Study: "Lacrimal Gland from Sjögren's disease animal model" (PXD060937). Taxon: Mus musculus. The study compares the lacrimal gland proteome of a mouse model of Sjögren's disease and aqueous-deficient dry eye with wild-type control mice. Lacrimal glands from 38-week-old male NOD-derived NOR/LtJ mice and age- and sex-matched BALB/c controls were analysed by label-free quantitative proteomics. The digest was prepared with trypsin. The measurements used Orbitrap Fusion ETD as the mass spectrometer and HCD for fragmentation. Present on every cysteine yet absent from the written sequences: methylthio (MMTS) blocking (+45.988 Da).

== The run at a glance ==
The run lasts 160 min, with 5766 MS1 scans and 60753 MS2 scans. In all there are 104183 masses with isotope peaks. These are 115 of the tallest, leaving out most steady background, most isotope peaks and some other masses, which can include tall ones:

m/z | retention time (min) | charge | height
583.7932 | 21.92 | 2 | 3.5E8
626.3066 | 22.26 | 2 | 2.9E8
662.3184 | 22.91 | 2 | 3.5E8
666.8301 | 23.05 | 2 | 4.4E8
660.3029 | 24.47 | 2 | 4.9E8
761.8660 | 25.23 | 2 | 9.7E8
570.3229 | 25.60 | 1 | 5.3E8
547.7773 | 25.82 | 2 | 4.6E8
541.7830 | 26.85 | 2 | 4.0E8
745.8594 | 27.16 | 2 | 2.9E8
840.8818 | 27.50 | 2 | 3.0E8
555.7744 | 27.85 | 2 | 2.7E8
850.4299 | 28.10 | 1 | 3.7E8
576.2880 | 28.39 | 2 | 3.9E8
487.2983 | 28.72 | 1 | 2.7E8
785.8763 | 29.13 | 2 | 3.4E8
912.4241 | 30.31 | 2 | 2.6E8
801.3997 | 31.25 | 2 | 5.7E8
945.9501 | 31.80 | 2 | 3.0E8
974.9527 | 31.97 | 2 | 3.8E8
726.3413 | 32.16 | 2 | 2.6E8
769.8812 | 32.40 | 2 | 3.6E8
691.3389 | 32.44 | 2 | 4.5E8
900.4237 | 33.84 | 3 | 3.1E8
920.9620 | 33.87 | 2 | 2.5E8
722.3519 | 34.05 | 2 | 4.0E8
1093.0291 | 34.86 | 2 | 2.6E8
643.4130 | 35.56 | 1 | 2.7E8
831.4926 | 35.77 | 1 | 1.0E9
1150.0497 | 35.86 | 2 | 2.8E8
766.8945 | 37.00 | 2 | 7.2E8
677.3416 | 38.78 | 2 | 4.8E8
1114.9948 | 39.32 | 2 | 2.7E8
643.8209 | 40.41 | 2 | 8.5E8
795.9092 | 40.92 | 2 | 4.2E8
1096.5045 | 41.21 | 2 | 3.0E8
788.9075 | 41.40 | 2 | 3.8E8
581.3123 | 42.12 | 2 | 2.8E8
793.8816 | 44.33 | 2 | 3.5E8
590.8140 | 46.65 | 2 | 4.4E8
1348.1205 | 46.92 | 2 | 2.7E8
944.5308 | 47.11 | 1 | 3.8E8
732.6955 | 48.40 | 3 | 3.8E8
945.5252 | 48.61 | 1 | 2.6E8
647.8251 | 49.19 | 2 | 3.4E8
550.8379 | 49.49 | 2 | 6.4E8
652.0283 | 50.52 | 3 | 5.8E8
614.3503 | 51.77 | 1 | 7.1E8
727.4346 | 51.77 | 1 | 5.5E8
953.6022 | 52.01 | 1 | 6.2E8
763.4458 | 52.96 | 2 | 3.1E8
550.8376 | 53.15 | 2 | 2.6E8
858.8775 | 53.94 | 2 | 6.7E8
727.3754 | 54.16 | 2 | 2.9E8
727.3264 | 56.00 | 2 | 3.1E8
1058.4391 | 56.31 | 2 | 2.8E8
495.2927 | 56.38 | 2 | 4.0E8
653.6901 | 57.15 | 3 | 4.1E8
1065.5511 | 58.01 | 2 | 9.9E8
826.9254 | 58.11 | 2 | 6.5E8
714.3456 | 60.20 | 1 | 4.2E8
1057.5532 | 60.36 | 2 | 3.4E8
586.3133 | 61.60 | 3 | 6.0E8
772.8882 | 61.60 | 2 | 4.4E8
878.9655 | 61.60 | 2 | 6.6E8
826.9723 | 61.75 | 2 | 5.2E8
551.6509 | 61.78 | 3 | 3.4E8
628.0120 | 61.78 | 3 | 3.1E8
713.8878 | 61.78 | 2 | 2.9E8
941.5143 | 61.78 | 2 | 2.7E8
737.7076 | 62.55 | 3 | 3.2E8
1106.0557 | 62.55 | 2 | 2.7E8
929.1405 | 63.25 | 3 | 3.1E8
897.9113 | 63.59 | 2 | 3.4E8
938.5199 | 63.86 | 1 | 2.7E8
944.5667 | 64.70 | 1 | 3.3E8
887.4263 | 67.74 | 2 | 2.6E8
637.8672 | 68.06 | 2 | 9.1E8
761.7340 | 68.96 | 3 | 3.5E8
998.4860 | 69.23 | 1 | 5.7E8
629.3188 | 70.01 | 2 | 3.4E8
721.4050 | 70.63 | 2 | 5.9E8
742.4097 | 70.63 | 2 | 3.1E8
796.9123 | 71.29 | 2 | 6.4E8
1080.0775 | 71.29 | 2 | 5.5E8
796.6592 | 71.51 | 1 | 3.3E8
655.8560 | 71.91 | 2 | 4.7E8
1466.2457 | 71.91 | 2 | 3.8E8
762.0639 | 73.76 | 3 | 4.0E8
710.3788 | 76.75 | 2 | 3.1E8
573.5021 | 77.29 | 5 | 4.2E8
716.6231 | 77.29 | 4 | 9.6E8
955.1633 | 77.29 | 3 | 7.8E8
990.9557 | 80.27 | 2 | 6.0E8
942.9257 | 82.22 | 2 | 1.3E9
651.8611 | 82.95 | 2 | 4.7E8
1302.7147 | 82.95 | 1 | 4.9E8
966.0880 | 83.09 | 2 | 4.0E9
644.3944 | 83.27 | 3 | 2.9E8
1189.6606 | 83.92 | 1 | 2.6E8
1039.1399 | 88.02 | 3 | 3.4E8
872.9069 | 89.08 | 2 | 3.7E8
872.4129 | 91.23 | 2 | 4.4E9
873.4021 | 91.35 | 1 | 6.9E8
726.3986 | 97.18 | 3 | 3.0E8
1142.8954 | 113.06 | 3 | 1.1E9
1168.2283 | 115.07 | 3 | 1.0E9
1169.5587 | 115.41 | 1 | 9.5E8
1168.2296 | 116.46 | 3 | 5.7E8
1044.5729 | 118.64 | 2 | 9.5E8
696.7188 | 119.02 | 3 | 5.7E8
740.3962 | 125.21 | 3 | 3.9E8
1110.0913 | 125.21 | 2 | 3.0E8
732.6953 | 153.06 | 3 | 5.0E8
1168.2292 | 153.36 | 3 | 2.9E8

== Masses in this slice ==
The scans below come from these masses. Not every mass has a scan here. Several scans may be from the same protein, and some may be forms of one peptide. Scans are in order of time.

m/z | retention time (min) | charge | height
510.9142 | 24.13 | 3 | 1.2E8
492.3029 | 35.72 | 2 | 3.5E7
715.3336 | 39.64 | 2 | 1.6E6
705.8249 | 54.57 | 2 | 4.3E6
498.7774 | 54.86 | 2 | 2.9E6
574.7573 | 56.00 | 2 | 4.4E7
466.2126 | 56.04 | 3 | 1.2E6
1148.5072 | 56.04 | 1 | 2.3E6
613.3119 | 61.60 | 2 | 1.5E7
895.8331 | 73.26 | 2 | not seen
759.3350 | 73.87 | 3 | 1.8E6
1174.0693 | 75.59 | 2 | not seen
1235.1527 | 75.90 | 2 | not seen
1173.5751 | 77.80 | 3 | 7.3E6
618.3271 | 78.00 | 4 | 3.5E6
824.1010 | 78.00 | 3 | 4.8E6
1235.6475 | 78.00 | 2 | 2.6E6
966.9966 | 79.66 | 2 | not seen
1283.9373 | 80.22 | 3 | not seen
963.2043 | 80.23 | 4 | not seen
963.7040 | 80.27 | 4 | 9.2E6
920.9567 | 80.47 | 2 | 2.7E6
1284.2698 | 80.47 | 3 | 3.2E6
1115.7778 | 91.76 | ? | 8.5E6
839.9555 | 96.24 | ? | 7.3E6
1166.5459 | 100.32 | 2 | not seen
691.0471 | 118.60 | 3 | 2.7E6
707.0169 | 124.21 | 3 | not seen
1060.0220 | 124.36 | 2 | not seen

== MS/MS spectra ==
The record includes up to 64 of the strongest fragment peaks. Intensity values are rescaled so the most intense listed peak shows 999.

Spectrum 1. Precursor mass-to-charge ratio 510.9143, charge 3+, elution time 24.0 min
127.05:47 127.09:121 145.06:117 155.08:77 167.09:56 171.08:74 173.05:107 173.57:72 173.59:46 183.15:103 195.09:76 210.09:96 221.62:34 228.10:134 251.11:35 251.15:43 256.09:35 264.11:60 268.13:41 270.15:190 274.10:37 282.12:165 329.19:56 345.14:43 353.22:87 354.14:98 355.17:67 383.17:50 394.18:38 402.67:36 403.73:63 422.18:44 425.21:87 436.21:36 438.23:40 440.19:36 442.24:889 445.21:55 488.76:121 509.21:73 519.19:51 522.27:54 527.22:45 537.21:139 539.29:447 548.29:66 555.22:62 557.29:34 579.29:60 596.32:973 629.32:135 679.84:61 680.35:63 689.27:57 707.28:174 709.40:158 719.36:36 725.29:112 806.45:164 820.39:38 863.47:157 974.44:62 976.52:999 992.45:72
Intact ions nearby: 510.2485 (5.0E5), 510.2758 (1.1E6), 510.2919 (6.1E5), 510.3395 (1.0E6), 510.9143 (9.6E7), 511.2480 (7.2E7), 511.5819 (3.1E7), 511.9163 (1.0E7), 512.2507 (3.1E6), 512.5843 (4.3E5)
Putative IDs: {"CQNYGILPVNHAR": "40%", "something else": "60%"}
From: Ubiquitin-like modifier-activating enzyme 7 (Uba7, Q9DBK7), if the peptide is right
Fragment assignments: 596.32: y5, 707.28: b6-18, 806.45: y7, 725.29: b6, 403.73: y7^2, 579.29: y5-17

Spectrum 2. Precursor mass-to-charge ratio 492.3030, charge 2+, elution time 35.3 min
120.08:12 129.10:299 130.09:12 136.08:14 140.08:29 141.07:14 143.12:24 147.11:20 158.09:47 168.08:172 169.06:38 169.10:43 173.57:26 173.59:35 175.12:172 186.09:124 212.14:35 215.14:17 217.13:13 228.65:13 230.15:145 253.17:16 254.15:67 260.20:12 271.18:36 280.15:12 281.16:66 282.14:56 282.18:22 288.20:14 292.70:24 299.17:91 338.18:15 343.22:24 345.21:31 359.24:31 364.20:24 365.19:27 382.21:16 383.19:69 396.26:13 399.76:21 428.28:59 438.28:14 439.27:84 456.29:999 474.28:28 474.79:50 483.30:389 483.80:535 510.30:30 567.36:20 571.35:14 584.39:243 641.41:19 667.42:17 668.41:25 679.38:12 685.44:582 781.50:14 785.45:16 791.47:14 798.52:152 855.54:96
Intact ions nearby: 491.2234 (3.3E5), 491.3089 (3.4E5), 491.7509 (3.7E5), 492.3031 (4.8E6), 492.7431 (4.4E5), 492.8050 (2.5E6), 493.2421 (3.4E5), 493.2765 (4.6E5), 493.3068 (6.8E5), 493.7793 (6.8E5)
Putative IDs: {"QGITKPAIR": "99%"}
From: Histone H4 (H4c1, P62806)
Fragment assignments: 456.29: y4, 685.44: y6, 483.80: parent-17^2, 483.30: parent-18^2, 584.39: y5, 175.12: y1, 168.08: b2-18, 798.52: y7, 230.15: internal TK, 186.09: b2, 855.54: y8, 299.17: b3, 439.27: y4-17, 383.19: b4-17, 281.16: b3-18, 428.28: y8^2, 282.14: b3-17, 158.09: a2, 169.10: internal PA, 169.06: b2-17, 271.18: a3, 212.14: internal TK-18, 359.24: y3, 510.30: b5-18, 668.41: y6-17, 343.22: y6^2, 292.70: y5^2, 282.18: internal PAI, 399.76: y7^2, 567.36: y5-17, 215.14: internal IT, 667.42: y6-18, 382.21: b4-18, 288.20: y2, 791.47: b8-18, 781.50: y7-17, 438.28: y4-18, 228.65: y4^2, 679.38: b7-17

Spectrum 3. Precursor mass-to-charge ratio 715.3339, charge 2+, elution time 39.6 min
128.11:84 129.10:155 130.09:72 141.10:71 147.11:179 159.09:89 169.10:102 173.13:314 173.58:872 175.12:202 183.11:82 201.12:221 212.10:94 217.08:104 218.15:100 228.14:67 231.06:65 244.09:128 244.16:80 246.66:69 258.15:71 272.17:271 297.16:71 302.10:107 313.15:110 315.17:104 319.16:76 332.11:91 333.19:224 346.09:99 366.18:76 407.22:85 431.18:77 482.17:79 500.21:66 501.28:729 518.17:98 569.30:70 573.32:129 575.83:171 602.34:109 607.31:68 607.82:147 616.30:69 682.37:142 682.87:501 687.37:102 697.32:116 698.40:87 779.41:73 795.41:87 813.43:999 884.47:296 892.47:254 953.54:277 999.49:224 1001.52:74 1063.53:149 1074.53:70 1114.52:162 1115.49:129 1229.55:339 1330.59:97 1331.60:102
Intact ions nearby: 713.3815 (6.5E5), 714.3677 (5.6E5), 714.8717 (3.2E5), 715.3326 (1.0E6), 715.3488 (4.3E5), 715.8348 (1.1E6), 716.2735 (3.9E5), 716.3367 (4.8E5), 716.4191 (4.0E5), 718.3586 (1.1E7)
Putative IDs: {"VTDDDAPNTPAWK": "99%"}
From: Cadherin-1 (Cdh1, P09803)
Fragment assignments: 813.43: y7, 501.28: y4, 1229.55: y11, 173.13: a2, 884.47: y8, 999.49: y9, 333.19: y2, 201.12: b2, 147.11: y1, 1114.52: y10, 129.10: y1-18, 313.15: internal PNT, 602.34: y5, 302.10: internal DDA, 217.08: internal TD, 169.10: internal AP, 346.09: internal DDD, 1330.59: y12, 212.10: internal PN, 332.11: internal TDD, 159.09: W immonium, 795.41: y7-18, 407.22: y7^2, 183.11: b2-18, 431.18: b4, 130.09: y1-17, 141.10: internal AP-28, 231.06: internal DD

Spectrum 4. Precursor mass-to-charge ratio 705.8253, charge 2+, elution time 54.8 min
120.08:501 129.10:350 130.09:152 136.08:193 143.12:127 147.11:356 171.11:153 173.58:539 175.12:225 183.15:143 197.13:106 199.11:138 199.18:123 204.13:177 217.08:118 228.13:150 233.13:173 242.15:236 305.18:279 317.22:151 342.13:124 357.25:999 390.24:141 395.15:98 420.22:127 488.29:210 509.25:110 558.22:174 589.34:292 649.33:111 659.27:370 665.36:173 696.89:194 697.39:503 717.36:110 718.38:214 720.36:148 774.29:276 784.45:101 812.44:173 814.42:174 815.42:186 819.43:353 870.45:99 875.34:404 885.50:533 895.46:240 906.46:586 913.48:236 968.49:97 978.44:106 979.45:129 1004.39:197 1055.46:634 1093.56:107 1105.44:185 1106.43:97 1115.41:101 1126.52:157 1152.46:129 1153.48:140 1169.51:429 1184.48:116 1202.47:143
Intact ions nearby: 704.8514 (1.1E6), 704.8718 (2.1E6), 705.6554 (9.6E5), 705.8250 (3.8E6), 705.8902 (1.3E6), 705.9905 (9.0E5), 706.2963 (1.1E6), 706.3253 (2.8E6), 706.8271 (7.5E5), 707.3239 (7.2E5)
Putative IDs: {"AGLNCSTETMPIK": "99%"}
From: Eukaryotic translation initiation factor 2 subunit 1 (Eif2s1, Q6ZWX6)
Fragment assignments: 357.25: y3, 1055.46: y9, 906.46: y8, 1169.51: y10, 147.11: y1, 819.43: y7, 129.10: y1-18, 589.34: y5, 242.15: b3, 718.38: y6, 488.29: y4, 130.09: y1-17

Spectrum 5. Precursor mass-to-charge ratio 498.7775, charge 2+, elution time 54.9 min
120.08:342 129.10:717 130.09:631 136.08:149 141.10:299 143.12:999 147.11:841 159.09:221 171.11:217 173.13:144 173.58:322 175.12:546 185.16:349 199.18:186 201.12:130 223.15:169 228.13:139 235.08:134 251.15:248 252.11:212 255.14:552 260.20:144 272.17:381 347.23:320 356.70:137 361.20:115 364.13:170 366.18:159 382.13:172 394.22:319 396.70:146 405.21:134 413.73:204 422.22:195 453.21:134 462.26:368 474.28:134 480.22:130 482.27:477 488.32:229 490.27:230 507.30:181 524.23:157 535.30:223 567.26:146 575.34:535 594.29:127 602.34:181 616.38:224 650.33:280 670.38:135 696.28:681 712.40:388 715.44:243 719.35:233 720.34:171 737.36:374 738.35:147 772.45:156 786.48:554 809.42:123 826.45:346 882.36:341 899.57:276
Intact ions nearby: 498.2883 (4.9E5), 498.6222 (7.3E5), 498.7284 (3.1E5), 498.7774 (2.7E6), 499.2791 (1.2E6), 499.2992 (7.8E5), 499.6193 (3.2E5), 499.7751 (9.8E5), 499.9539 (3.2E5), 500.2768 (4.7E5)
Putative IDs: {"GLNHLDSLK": "99%"}
From: Hemoglobin subunit beta-1 (Hbb-b1, P02088) (or a close relative)
Fragment assignments: 143.12: a2, 147.11: y1, 129.10: y1-18, 130.09: y1-17, 575.34: y5, 712.40: y6, 737.36: b7, 462.26: y4, 826.45: y7, 347.23: y3, 394.22: a4, 650.33: b6, 719.35: b7-18, 490.27: parent-17^2, 535.30: b5, 171.11: b2, 413.73: y7^2, 422.22: b4, 720.34: b7-17, 366.18: internal HLD, 260.20: y2, 356.70: y6^2, 453.21: internal HLDS, 405.21: y7-17^2, 480.22: internal NHLD, 809.42: y7-17

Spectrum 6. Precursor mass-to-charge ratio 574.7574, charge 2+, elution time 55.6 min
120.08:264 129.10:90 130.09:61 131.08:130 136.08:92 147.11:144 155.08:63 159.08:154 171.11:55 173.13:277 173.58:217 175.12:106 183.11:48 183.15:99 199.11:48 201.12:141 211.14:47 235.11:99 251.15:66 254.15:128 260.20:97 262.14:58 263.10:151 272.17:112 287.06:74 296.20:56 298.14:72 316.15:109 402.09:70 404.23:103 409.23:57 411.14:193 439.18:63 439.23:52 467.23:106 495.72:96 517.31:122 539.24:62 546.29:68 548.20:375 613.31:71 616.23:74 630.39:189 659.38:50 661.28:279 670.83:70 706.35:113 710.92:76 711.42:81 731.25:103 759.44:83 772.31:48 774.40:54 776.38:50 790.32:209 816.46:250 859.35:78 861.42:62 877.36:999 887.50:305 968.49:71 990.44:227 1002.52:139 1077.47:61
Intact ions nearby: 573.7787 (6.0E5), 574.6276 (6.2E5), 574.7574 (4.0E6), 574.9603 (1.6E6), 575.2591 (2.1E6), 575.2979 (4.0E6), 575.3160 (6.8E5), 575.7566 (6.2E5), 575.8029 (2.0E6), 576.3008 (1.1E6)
Putative IDs: {"ASLSELHCDK": "99%"}
From: Hemoglobin subunit beta-1 (Hbb-b1, P02088) (or a close relative)
Fragment assignments: 877.36: y7, 548.20: y4, 661.28: y5, 173.13: internal SL-28, 990.44: y8, 790.32: y6, 411.14: y3, 159.08: b2, 147.11: y1, 201.12: internal SL, 131.08: a2, 254.15: b3-18, 467.23: internal SELH, 495.72: y8^2, 129.10: y1-18, 859.35: y7-18, 287.06: internal HC, 402.09: internal HCD, 251.15: internal LH, 439.18: y7^2, 539.24: y9^2, 1077.47: y9, 130.09: y1-17, 262.14: y2, 183.11: internal SL-18, 772.31: y6-18

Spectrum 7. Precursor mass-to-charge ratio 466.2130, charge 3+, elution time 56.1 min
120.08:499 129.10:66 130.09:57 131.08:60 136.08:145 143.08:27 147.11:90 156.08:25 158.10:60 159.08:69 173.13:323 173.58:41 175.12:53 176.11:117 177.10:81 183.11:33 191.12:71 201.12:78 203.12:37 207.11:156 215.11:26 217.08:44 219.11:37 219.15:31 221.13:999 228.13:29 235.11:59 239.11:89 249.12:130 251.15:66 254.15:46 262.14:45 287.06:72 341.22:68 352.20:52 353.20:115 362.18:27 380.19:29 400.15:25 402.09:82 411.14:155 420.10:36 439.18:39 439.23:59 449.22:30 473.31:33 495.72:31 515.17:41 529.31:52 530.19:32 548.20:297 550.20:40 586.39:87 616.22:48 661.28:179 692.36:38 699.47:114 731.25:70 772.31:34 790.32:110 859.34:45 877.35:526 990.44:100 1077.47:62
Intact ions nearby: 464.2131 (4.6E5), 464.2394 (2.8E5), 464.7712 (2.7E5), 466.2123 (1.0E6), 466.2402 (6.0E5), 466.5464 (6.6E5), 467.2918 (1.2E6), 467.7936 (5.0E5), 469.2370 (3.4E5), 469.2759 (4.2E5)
Against scan 6, this peptide measures about 248.12 Da heavier. Recurring here: that scan's y4, y5, y6, y7, y7^2, y8, y8^2 and y9.
Putative IDs: {"TFASLSELHCDK": "99%"}
From: Hemoglobin subunit beta-1 (Hbb-b1, P02088) (or a close relative)
Fragment assignments: 221.13: a2, 877.35: y7, 120.08: F immonium, 173.13: internal SL-28, 548.20: y4, 661.28: y5, 411.14: y3, 249.12: b2, 790.32: y6, 990.44: y8, 147.11: y1, 402.09: internal HCD, 201.12: internal SL, 287.06: internal HC, 191.12: internal FA-28, 159.08: internal AS, 129.10: y1-18, 251.15: internal LH, 1077.47: y9, 131.08: internal AS-28, 130.09: y1-17, 262.14: y2, 859.34: y7-18, 217.08: internal SE, 515.17: internal LHCD, 439.18: y7^2, 219.11: internal FA, 772.31: y6-18, 183.11: internal SL-18, 530.19: y4-18, 495.72: y8^2, 380.19: internal ELH, 362.18: internal ELH-18, 400.15: internal LHC

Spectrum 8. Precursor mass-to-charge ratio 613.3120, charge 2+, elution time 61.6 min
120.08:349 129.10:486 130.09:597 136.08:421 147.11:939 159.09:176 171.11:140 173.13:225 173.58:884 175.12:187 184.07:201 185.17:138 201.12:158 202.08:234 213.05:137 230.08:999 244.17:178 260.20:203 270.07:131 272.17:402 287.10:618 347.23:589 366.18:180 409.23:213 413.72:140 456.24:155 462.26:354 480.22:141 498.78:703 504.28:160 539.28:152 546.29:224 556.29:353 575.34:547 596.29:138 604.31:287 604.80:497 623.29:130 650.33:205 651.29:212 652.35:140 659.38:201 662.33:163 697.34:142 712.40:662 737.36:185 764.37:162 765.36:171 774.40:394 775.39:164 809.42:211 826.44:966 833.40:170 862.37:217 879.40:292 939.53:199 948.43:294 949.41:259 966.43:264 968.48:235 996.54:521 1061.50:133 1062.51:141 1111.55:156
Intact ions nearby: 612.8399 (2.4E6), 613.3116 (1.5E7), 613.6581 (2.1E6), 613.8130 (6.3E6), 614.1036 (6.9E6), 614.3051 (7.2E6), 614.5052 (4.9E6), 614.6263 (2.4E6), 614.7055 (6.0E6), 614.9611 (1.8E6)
Compared with scan 5, this peptide measures about 229.07 Da heavier. Shared peaks include scan 5's y1, y2, y3, y4, y5, y6, y7 and y7^2. Moved by the same mass: scan 5's b4 to 651.29 (b6 here), b5 to 764.37 (b7 here), b6 to 879.40 (b8 here), b7 to 966.43 (b9 here).
Putative IDs: {"NDGLNHLDSLK": "99%"}
From: Hemoglobin subunit beta-1 (Hbb-b1, P02088) (or a close relative)
Fragment assignments: 230.08: b2, 826.44: y7, 147.11: y1, 498.78: y9^2, 712.40: y6, 287.10: b3, 130.09: y1-17, 347.23: y3, 575.34: y5, 996.54: y9, 604.80: parent-17^2, 129.10: y1-18, 462.26: y4, 556.29: y10^2, 948.43: b9-18, 879.40: b8, 604.31: parent-18^2, 966.43: b9, 202.08: a2, 173.13: internal SL-28, 862.37: b8-17, 651.29: b6, 809.42: y7-17, 260.20: y2, 939.53: y8, 366.18: internal HLD, 764.37: b7, 201.12: internal SL, 480.22: internal NHLD, 1062.51: b10-18 M+1, 171.11: internal GL, 413.72: y7^2, 213.05: b2-17, 1061.50: b10-18, 270.07: b3-17, 623.29: a6

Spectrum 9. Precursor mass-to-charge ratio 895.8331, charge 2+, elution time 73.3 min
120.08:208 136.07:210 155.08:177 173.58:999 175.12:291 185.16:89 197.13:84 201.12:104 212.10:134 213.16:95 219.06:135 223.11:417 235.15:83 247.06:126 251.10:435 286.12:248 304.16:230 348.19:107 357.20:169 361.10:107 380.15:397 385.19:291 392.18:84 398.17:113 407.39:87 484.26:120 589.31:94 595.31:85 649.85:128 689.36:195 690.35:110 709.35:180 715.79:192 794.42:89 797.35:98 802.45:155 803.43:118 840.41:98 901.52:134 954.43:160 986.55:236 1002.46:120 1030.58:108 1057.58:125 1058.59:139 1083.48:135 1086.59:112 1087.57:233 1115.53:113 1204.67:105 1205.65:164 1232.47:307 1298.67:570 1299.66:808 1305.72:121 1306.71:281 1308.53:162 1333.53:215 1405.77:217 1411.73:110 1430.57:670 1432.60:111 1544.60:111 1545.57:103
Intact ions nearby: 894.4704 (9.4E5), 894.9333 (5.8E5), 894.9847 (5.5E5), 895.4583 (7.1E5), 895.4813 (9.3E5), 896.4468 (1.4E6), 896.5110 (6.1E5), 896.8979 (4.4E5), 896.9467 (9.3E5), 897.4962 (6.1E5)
Putative IDs: {"CPNPTCENMNFSWR": "99%"}
From: RNA-binding protein FUS (Fus, P56959)
Fragment assignments: 1430.57: y11, 1232.47: y9, 175.12: y1, 1333.53: y10, 120.08: F immonium, 715.79: y11^2, 709.35: y5, 954.43: y7, 1083.48: y8, 219.06: a2, 247.06: b2, 1544.60: y12, 361.10: b3, 595.31: y4

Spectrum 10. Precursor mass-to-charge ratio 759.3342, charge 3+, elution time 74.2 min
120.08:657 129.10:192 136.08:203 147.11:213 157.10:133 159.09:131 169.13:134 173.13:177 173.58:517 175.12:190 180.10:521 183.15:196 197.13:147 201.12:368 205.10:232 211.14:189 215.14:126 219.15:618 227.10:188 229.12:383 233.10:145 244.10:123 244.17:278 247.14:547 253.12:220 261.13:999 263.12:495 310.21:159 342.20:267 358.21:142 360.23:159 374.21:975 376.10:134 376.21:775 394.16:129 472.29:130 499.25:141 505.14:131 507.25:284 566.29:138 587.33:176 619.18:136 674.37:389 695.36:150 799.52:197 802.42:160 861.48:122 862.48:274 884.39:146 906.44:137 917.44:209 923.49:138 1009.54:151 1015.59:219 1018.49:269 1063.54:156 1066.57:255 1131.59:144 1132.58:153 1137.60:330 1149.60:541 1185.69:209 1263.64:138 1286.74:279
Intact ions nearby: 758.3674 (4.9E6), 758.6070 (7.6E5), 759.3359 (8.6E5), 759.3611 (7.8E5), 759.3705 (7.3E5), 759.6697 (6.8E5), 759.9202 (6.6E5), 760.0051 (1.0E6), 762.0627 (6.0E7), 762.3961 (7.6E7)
Putative IDs: {"FVLCPECENPETDLHVNPK": "99%"}
From: Eukaryotic translation initiation factor 5 (Eif5, P59325)
Fragment assignments: 120.08: F immonium, 219.15: a2, 247.14: b2, 1149.60: y10, 244.17: y2, 147.11: y1, 129.10: y1-18, 360.23: b3, 1132.58: y10-17, 884.39: y15^2, 1131.59: y10-18, 358.21: y3, 923.49: y8, 566.29: y10-18^2, 1263.64: y11, 619.18: internal PECEN, 376.10: internal CPE, 505.14: internal PECE

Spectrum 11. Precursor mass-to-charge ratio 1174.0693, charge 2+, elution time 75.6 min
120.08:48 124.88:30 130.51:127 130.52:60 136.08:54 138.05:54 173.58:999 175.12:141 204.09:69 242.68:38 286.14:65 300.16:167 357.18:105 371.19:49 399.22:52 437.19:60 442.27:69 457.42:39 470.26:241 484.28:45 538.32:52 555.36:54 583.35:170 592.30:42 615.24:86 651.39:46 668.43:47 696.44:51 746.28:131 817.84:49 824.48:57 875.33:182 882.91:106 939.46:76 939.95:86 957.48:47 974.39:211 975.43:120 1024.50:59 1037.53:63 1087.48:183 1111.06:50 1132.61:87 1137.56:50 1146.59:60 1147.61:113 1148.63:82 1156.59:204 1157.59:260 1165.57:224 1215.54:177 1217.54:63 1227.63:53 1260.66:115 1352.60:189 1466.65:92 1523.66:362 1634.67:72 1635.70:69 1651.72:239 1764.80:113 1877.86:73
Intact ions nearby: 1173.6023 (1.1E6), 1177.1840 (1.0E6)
Putative IDs: {"LGEVALLQGNHQIVEMCYQR": "99%"}
From: Coatomer subunit alpha (Copa, Q8CIE6)
Fragment assignments: 1523.66: y12, 470.26: b5, 1651.72: y13, 1165.57: parent-17^2, 974.39: y7, 1352.60: y10, 1087.48: y8, 875.33: y6, 1215.54: y9, 583.35: b6, 300.16: b3, 175.12: y1, 746.28: y5, 1260.66: b12, 1764.80: y14, 882.91: y14^2, 357.18: internal GEVA, 1466.65: y11, 1132.61: b11, 615.24: y4, 939.46: y15^2, 1877.86: y15, 1634.67: y13-17, 442.27: a5, 286.14: internal GEV, 437.19: internal QGNH, 1024.50: y17^2, 824.48: b8, 136.08: Y immonium, 399.22: b4, 696.44: b7, 817.84: y13-17^2, 668.43: a7

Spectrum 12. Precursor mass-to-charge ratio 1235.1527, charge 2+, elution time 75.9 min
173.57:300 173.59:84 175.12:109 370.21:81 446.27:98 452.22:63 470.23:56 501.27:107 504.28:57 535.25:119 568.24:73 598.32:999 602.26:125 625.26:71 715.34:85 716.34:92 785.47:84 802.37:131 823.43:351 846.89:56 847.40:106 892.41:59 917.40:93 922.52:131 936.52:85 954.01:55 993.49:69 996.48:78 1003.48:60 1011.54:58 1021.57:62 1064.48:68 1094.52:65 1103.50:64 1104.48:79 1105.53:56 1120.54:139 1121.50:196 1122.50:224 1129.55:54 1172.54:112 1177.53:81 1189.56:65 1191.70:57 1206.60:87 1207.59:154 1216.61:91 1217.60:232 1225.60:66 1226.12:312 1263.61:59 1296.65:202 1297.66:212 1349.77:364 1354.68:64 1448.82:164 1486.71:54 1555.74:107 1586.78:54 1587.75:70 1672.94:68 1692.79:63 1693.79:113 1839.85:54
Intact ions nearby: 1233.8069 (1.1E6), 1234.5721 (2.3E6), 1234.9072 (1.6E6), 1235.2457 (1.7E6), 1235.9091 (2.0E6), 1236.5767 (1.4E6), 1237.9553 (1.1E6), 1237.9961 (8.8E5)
Putative IDs: {"ATYLNSFSHVGTGIVHAINNVVR": "90%"}
From: Collagen alpha-2(VI) chain (Col6a2, Q02788)
Fragment assignments: 1349.77: y13, 1448.82: y14, 1120.54: b10, 922.52: y8, 175.12: y1, 716.34: b14-17^2, 785.47: y7, 1672.94: y16, 1103.50: b10-17, 1003.48: b9-18, 1191.70: y11, 954.01: y18^2
Likely also present: FVDGLMIHSGDPVNYYVDTAVR (2+, m/z 1234.61): 446.27: y4, 823.43: y7, 1172.54: b11, 1296.65: y11, 1555.74: y14, 1692.79: y15

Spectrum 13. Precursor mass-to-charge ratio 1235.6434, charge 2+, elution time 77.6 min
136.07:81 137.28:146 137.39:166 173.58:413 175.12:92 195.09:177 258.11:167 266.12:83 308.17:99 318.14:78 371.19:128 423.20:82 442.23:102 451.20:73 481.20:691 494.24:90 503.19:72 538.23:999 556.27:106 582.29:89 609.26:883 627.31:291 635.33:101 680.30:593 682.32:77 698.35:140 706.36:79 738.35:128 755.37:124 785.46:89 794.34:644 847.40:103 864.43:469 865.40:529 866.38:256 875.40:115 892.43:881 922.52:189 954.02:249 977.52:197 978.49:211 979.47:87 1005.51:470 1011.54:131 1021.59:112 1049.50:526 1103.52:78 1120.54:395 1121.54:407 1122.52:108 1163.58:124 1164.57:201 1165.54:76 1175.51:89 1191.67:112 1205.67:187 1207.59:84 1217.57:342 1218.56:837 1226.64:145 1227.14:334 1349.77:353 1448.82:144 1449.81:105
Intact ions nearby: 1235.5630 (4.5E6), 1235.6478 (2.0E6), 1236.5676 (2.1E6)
Against scan 12, this peptide measures about 0.98 Da heavier. Shared peaks include that scan's y1, y7, y8, y13, y14 and y18^2. Shifted by that mass: that scan's b10 to 1121.54.
Putative IDs: {"ATYLN(deam)SFSHVGTGIVHAINNVVR": "85%", "something else": "15%"}
From: Collagen alpha-2(VI) chain (Col6a2, Q02788)
Fragment assignments: 1049.50: b20^2, 1121.54: b10, 1349.77: y13, 1227.14: parent-17^2, 954.02: y18^2, 922.52: y8, 1226.64: parent-18^2, 1448.82: y14, 1011.54: y19^2, 1021.59: y9, 175.12: y1, 785.46: y7, 136.07: Y immonium, 318.14: b3-18, 1103.52: b10-18

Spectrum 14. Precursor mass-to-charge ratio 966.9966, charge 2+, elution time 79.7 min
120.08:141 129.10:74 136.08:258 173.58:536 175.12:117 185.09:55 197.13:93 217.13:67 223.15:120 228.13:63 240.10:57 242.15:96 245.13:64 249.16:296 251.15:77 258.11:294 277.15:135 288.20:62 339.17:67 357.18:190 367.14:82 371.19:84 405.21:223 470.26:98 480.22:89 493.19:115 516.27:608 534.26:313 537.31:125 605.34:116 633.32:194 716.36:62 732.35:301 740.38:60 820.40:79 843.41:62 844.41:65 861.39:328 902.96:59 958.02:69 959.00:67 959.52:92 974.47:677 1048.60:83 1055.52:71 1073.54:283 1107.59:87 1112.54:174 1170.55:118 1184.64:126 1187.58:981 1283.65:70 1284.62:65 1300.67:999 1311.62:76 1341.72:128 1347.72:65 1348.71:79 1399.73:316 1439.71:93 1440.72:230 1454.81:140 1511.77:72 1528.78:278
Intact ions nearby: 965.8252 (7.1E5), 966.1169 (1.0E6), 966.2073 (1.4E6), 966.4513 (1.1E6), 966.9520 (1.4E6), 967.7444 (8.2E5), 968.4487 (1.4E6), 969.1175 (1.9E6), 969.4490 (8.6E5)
Putative IDs: {"YLQEVINVLETDGHFR": "99%"}
From: Nucleobindin-1 (Nucb1, Q02819)
Fragment assignments: 1300.67: y11, 1187.58: y10, 974.47: y8, 516.27: y4, 861.39: y7, 1399.73: y12, 534.26: b4, 732.35: y6, 249.16: a2, 258.11: internal QE, 1073.54: y9, 1528.78: y13, 136.08: Y immonium, 405.21: b3, 633.32: b5, 357.18: internal QEV, 120.08: F immonium, 277.15: b2, 1170.55: y10-17, 175.12: y1, 470.26: internal LQEV, 242.15: internal LQ, 959.52: b8, 371.19: internal LQE, 820.40: y14-17^2, 1511.77: y13-17, 1055.52: y9-18, 1283.65: y11-17, 339.17: internal QEV-18, 844.41: b7-17 M+1, 228.13: internal IN, 843.41: b7-17, 240.10: internal QE-18
Likely also present: VPFCPMVGSEVYSTEIK (2+, m/z 966.45): 197.13: b2, 493.19: b4, 740.38: y6, 1112.54: y10, 1439.71: y13

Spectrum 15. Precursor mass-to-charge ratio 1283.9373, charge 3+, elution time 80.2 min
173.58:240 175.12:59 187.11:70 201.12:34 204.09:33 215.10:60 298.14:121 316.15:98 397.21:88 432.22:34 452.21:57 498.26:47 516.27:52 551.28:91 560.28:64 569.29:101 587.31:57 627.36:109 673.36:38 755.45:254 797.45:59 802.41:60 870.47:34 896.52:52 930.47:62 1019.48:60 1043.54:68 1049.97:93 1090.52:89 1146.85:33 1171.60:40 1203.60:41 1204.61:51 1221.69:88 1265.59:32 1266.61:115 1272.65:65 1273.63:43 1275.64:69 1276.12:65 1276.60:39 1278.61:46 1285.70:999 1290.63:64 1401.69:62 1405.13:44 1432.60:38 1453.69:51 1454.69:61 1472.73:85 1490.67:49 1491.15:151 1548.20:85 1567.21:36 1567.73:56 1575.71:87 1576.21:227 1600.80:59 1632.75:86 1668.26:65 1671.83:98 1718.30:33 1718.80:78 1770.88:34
Putative IDs: {"DVTVTAIGIGDMFHETHESENLYSIACDKPQQVR": "90%"}
From: Collagen alpha-2(VI) chain (Col6a2, Q02788)
Fragment assignments: 755.45: y6, 1576.21: y27^2 M+1, 298.14: b3-18, 627.36: y5, 569.29: b6-18, 316.15: b3, 1090.52: y9, 397.21: b4-18, 1575.71: y27^2, 1718.80: y30^2 M+1, 187.11: a2, 1290.63: y11, 1454.69: y12 M+1, 1019.48: y8, 215.10: b2, 175.12: y1, 587.31: b6, 516.27: b5, 1453.69: y12, 1490.67: b27^2, 498.26: b5-18, 1203.60: y10, 1567.21: y27-17^2, 870.47: y7, 1718.30: y30^2, 1265.59: y21^2

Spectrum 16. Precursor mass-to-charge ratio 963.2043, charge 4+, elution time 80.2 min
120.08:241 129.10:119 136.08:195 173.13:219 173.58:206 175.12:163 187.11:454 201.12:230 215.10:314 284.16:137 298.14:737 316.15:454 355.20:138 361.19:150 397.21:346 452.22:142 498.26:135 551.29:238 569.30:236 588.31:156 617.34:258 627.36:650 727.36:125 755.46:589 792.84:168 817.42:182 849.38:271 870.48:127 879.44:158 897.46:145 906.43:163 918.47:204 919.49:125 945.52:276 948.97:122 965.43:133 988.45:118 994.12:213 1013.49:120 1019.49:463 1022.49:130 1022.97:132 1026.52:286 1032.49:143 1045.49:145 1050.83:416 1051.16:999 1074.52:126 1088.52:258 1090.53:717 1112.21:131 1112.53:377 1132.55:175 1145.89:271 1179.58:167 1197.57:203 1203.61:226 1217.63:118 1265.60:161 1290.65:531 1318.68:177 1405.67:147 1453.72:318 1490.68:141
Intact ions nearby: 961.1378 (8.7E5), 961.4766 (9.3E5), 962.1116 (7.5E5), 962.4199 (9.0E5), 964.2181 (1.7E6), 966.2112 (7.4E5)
Same neutral mass as scan 15, at another charge and at about the same time. Shared peaks include that scan's y6, y7, y8, y9, y10, y11, y12 and y21^2.
Putative IDs: {"DVTVTAIGIGDMFHETHESENLYSIACDKPQQVR": "99%"}
From: Collagen alpha-2(VI) chain (Col6a2, Q02788)
Fragment assignments: 1051.16: y27^3 M+1, 298.14: b3-18, 1090.53: y9, 627.36: y5, 755.46: y6, 1290.65: y11, 1019.49: y8, 187.11: a2, 316.15: b3, 1050.83: y27^3, 1112.53: y29^3 M+1, 397.21: b4-18, 1453.72: y12, 215.10: b2, 1145.89: y30^3, 1088.52: y28^3, 120.08: F immonium, 569.30: b6-18, 1203.61: y10, 994.12: b27^3, 136.08: Y immonium, 1132.55: y19^2, 175.12: y1, 1265.60: y21^2, 1490.68: b27^2, 498.26: b5-18, 1112.21: y29^3, 870.48: y7, 727.36: y12^2, 948.97: y16^2, 1013.49: y17^2

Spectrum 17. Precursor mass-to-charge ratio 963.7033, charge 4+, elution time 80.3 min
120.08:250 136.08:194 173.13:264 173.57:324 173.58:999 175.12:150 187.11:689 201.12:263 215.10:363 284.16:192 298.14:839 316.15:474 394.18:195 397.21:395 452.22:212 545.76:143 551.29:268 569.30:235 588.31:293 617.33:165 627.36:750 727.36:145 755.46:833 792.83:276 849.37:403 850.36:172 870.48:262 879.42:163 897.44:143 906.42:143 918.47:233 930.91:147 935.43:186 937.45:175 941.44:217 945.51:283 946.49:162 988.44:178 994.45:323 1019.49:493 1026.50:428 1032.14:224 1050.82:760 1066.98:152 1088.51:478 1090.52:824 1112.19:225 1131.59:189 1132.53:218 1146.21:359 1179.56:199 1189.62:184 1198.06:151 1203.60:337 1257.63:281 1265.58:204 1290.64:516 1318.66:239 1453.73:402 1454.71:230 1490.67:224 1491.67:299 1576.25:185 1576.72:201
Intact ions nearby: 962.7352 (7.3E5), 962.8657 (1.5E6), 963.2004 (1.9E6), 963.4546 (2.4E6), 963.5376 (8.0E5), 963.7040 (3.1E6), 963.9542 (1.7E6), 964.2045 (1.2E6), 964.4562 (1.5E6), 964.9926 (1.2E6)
Putative IDs: {"DVTVTAIGIGDMFHETHESENLYSIACDKPQQVR as its M+2 isotope": "99%"}
From: Collagen alpha-2(VI) chain (Col6a2, Q02788)
Fragment assignments: 298.14: b3-18, 755.46: y6, 1090.52: y9, 1050.82: y27^3, 627.36: y5, 187.11: a2, 1290.64: y11, 1019.49: y8, 1088.51: y28^3, 316.15: b3, 1453.73: y12, 397.21: b4-18, 215.10: b2, 1203.60: y10, 173.13: internal VT-28, 201.12: internal VT, 870.48: y7, 120.08: F immonium, 569.30: b6-18, 1112.19: y29^3, 1490.67: b27^2, 1132.53: y19^2, 1265.58: y21^2, 136.08: Y immonium, 175.12: y1, 727.36: y12^2, 545.76: y9^2

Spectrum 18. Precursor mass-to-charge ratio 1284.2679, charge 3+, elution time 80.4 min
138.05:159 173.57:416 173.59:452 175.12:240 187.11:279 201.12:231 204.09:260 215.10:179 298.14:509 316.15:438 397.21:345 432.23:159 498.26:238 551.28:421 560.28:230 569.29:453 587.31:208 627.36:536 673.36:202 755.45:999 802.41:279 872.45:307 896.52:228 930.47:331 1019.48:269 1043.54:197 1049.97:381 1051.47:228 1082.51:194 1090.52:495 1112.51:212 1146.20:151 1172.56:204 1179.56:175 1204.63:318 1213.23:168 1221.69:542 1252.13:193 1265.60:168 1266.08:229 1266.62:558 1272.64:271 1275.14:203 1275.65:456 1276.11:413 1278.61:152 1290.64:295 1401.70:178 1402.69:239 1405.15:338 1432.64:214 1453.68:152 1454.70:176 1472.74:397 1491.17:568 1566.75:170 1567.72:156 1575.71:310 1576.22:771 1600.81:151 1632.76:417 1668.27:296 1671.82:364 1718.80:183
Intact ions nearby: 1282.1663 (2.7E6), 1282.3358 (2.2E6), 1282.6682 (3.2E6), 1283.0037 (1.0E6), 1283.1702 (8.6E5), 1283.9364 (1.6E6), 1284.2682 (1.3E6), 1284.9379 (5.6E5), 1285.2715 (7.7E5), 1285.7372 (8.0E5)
Compared with scan 15, the neutral mass is about 0.99 Da heavier. Shared peaks include that scan's b6, y1, y5, y6, y8, y9, y11 and y12. Moved by the same mass, divided by the ion's charge: that scan's b27^2 to 1491.17, y21^2 to 1266.08, y27^2 to 1576.22, y30^2 to 1718.80.
Putative IDs: {"DVTVTAIGIGDMFHETHESEN(deam)LYSIACDKPQQVR": "85%", "something else": "15%"}
From: Collagen alpha-2(VI) chain (Col6a2, Q02788)
Fragment assignments: 755.45: y6, 1576.22: y27^2, 1491.17: b27^2, 627.36: y5, 298.14: b3-18, 1090.52: y9, 569.29: b6-18, 316.15: b3, 1632.76: y28^2, 397.21: b4-18, 1405.15: y23^2, 1668.27: y29^2, 1290.64: y11, 187.11: a2, 1272.64: y11-18, 1019.48: y8, 175.12: y1, 498.26: b5-18, 201.12: internal VT, 1266.08: y21^2, 587.31: b6, 1082.51: y18^2, 1718.80: y30^2, 215.10: b2, 1566.75: y13, 1567.72: y27-17^2, 1453.68: y12, 1278.61: parent-17^3

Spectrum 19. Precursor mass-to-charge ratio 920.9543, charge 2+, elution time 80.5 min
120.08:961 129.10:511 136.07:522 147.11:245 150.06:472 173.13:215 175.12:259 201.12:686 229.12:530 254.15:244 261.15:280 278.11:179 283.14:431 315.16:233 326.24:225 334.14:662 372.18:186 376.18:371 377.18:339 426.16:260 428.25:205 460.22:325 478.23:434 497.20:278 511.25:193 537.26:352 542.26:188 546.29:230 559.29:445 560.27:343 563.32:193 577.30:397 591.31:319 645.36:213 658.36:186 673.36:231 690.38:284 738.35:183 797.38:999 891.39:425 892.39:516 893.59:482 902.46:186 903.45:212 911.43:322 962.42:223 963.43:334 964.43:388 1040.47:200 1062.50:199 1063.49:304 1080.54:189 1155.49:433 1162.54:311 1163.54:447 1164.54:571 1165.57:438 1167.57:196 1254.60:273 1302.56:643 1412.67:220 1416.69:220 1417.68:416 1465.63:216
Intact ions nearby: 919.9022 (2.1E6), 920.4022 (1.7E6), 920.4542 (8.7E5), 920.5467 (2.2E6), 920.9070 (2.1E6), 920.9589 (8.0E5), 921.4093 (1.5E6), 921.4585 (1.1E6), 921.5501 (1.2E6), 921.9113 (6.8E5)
Putative IDs: {"SLVEASSSGVSVLSLCEK": "90%"}
From: Proliferation-associated protein 2G4 (Pa2g4, P50580)
Fragment assignments: 201.12: b2, 129.10: y1-18, 1254.60: y12, 147.11: y1, 1412.67: y14, 173.13: a2, 1167.57: y11, 1080.54: y10, 738.35: y6
Likely also present: IDFYFDENPYFENK (2+, m/z 920.91): 229.12: b2, 261.15: y2, 376.18: b3, 797.38: y6, 1040.47: y8, 1155.49: y9, 1302.56: y10

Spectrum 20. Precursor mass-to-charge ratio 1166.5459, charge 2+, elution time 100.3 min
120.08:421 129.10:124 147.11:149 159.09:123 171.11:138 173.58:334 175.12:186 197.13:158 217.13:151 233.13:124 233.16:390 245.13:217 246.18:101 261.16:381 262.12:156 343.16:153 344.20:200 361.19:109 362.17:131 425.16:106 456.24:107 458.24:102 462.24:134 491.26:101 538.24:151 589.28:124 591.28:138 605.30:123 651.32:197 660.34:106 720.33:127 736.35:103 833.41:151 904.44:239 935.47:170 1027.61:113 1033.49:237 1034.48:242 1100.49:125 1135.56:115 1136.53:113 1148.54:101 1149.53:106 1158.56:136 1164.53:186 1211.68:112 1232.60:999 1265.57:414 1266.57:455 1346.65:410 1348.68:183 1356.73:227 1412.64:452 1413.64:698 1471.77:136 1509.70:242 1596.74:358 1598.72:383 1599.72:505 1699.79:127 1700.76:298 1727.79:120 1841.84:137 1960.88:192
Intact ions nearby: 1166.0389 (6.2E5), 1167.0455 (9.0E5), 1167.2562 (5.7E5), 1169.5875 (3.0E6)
Putative IDs: {"FPVFNMSYNPAENAVLLCTR": "99%"}
From: Coatomer subunit alpha (Copa, Q8CIE6)
Fragment assignments: 1232.60: y11, 120.08: F immonium, 1346.65: y12, 1596.74: y14, 1509.70: y13, 245.13: b2, 344.20: b3, 651.32: y5, 175.12: y1, 935.47: y8, 538.24: y4, 217.13: a2, 1841.84: y16, 1100.49: b9, 605.30: b5, 1727.79: y15, 1135.56: y10, 425.16: y3, 736.35: b6, 458.24: internal PVFN, 491.26: b4
Likely also present: VASNPYTWFTMEALEETWR (2+, m/z 1166.04): 171.11: b2, 462.24: y3, 591.28: y4, 720.33: y5, 833.41: y6, 904.44: y7, 1033.49: y8, 1164.53: y9, 1265.57: y10, 1412.64: y11, 1598.72: y12

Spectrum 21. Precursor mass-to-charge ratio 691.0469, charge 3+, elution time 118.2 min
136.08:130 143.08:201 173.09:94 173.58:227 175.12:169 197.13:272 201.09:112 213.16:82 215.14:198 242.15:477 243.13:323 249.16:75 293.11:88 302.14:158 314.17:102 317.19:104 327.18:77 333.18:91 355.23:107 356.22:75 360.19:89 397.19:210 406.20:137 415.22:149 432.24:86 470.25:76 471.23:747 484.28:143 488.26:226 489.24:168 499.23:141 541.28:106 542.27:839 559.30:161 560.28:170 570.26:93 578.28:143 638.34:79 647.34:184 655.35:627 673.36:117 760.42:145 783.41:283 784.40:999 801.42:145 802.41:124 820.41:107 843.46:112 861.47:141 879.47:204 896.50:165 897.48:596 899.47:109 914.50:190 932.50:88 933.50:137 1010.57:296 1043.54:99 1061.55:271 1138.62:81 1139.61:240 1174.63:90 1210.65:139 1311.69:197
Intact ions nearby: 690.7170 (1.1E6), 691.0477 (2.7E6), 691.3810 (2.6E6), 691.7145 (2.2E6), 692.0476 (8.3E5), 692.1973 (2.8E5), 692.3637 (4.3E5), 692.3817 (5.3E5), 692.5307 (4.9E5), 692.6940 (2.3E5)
Putative IDs: {"VAALT(-h2o)FEANVLAELEKSGAR": "25%", "LQLEAIHKPGPQADGRGGAR": "10%", "VAALTFE(-h2o)ANVLAELEKSGAR": "10%", "something else": "55%"}
From: Ras-related protein Rab-34 (Q3TV85), if the peptide is right
Fragment assignments, assuming the first: 242.15: b3, 1311.69: b13, 647.34: y6, 175.12: y1, 760.42: y7, 899.47: b9, 355.23: b4

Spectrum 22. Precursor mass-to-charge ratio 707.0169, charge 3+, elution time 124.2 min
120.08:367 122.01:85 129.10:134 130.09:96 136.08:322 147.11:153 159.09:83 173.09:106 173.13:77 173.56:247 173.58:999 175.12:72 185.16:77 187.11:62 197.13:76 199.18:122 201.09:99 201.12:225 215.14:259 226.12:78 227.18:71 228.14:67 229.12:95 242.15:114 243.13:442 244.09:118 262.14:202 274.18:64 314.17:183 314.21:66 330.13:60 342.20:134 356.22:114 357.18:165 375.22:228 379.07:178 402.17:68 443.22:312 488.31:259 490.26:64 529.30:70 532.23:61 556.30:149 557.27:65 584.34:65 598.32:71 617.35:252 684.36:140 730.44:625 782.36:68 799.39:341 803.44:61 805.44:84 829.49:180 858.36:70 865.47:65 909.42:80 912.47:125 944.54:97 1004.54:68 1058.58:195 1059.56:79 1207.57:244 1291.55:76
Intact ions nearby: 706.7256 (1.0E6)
Putative IDs: {"IEAELQDICNDVLELLDK": "99%"}
From: 14-3-3 protein beta/alpha (Ywhab, Q9CQV8)
Fragment assignments: 730.44: y6, 243.13: b2, 799.39: b7, 443.22: b4, 488.31: y4, 215.14: a2, 617.35: y5, 1207.57: y10, 375.22: y3, 201.12: internal DI-28, 262.14: y2, 1058.58: y9, 314.17: b3, 379.07: internal CND, 357.18: internal LQD, 147.11: y1, 556.30: b5, 684.36: b6, 129.10: y1-18, 342.20: internal VLE, 912.47: b8, 199.18: internal LL-28, 244.09: internal QD, 242.15: internal LQ, 356.22: internal LEL, 173.09: internal EA-28, 201.09: internal EA, 944.54: y8, 130.09: y1-17, 229.12: internal DI, 227.18: internal LL, 782.36: b7-17, 330.13: internal EAE

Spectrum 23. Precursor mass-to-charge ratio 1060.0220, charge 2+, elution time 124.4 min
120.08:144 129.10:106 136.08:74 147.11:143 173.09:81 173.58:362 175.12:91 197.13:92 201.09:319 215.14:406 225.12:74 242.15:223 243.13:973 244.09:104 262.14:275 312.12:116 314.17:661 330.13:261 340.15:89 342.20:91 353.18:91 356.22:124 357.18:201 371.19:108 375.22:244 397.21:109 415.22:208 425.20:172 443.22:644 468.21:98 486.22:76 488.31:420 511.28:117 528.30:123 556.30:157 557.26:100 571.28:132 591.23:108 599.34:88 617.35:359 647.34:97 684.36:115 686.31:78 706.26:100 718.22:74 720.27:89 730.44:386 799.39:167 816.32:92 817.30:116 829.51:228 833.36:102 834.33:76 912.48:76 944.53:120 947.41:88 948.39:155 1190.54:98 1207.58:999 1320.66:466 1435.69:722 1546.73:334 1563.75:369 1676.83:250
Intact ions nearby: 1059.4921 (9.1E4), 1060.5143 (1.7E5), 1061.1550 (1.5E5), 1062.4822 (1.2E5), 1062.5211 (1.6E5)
Same neutral mass as scan 22, at another charge and at about the same time. Shared peaks include that scan's y1, y2, y3, y4, y5, y6, y8 and y10.
Putative IDs: {"IEAELQDICNDVLELLDK": "99%"}
From: 14-3-3 protein beta/alpha (Ywhab, Q9CQV8)
Fragment assignments: 1207.58: y10, 243.13: b2, 1435.69: y12, 314.17: b3, 443.22: b4, 1320.66: y11, 488.31: y4, 215.14: a2, 730.44: y6, 1563.75: y13, 617.35: y5, 1546.73: y13-17, 201.09: internal EA, 262.14: y2, 330.13: internal EAE, 1676.83: y14, 375.22: y3, 829.51: y7, 242.15: internal LQ, 415.22: a4, 357.18: internal LQD, 425.20: b4-18, 799.39: b7, 556.30: b5, 147.11: y1, 356.22: internal LEL, 528.30: a5, 944.53: y8, 312.12: internal EAE-18, 684.36: b6, 371.19: internal ELQ, 129.10: y1-18, 244.09: internal QD, 1190.54: y10-17, 353.18: internal ELQ-18, 599.34: y5-18, 173.09: internal EA-28, 912.48: b8, 225.12: b2-18

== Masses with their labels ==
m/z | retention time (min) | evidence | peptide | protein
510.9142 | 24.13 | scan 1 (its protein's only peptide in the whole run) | CQNYGILPVNHAR (only a guess) | Uba7, if the peptide is right (rests on one peptide)
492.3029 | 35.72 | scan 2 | QGITKPAIR | H4c1
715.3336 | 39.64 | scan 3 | VTDDDAPNTPAWK | Cdh1
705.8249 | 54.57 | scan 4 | AGLNCSTETMPIK | Eif2s1
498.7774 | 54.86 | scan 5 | GLNHLDSLK | Hbb-b1 (or a close relative)
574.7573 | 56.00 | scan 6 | ASLSELHCDK | Hbb-b1 (or a close relative)
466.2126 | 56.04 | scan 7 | TFASLSELHCDK | Hbb-b1 (or a close relative)
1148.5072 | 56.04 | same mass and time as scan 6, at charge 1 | ASLSELHCDK | Hbb-b1 (or a close relative)
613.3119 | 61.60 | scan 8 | NDGLNHLDSLK | Hbb-b1 (or a close relative)
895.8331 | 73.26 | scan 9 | CPNPTCENMNFSWR | Fus
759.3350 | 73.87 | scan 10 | FVLCPECENPETDLHVNPK | Eif5
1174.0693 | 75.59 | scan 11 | LGEVALLQGNHQIVEMCYQR | Copa
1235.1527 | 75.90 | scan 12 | ATYLNSFSHVGTGIVHAINNVVR | Col6a2
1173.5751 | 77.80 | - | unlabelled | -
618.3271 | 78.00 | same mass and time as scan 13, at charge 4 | ATYLN(deam)SFSHVGTGIVHAINNVVR | Col6a2
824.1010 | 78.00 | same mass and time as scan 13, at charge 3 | ATYLN(deam)SFSHVGTGIVHAINNVVR | Col6a2
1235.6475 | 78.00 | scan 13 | ATYLN(deam)SFSHVGTGIVHAINNVVR | Col6a2
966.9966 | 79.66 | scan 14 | YLQEVINVLETDGHFR | Nucb1
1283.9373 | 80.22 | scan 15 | DVTVTAIGIGDMFHETHESENLYSIACDKPQQVR | Col6a2
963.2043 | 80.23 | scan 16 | DVTVTAIGIGDMFHETHESENLYSIACDKPQQVR | Col6a2
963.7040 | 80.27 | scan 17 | DVTVTAIGIGDMFHETHESENLYSIACDKPQQVR as its M+2 isotope | Col6a2
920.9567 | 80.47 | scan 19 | SLVEASSSGVSVLSLCEK | Pa2g4
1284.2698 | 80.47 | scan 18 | DVTVTAIGIGDMFHETHESEN(deam)LYSIACDKPQQVR | Col6a2
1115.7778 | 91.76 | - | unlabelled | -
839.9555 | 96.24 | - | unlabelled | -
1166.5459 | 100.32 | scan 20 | FPVFNMSYNPAENAVLLCTR | Copa
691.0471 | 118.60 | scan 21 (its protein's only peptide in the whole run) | VAALT(-h2o)FEANVLAELEKSGAR (only a guess) | Ras-related protein Rab-34 (Q3TV85), if the peptide is right (rests on one peptide)
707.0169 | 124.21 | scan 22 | IEAELQDICNDVLELLDK | Ywhab
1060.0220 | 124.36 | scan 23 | IEAELQDICNDVLELLDK | Ywhab

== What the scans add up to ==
- Scans 5, 6, 7 and 8: 4 peptides of Hemoglobin subunit beta-1 (Hbb-b1, P02088). These scans cover residues 73-83 and 85-96 of its 147 residues. 2 of the peptides could also come from a close relative.
- Scans 11 and 20: 2 peptides of Coatomer subunit alpha (Copa, Q8CIE6). These scans cover residues 363-382 and 677-696 of its 1224 residues.
- Scans 12, 13, 15, 16, 17 and 18: 2 peptides of Collagen alpha-2(VI) chain (Col6a2, Q02788). These scans cover residues 766-799 and 923-945 of its 1034 residues.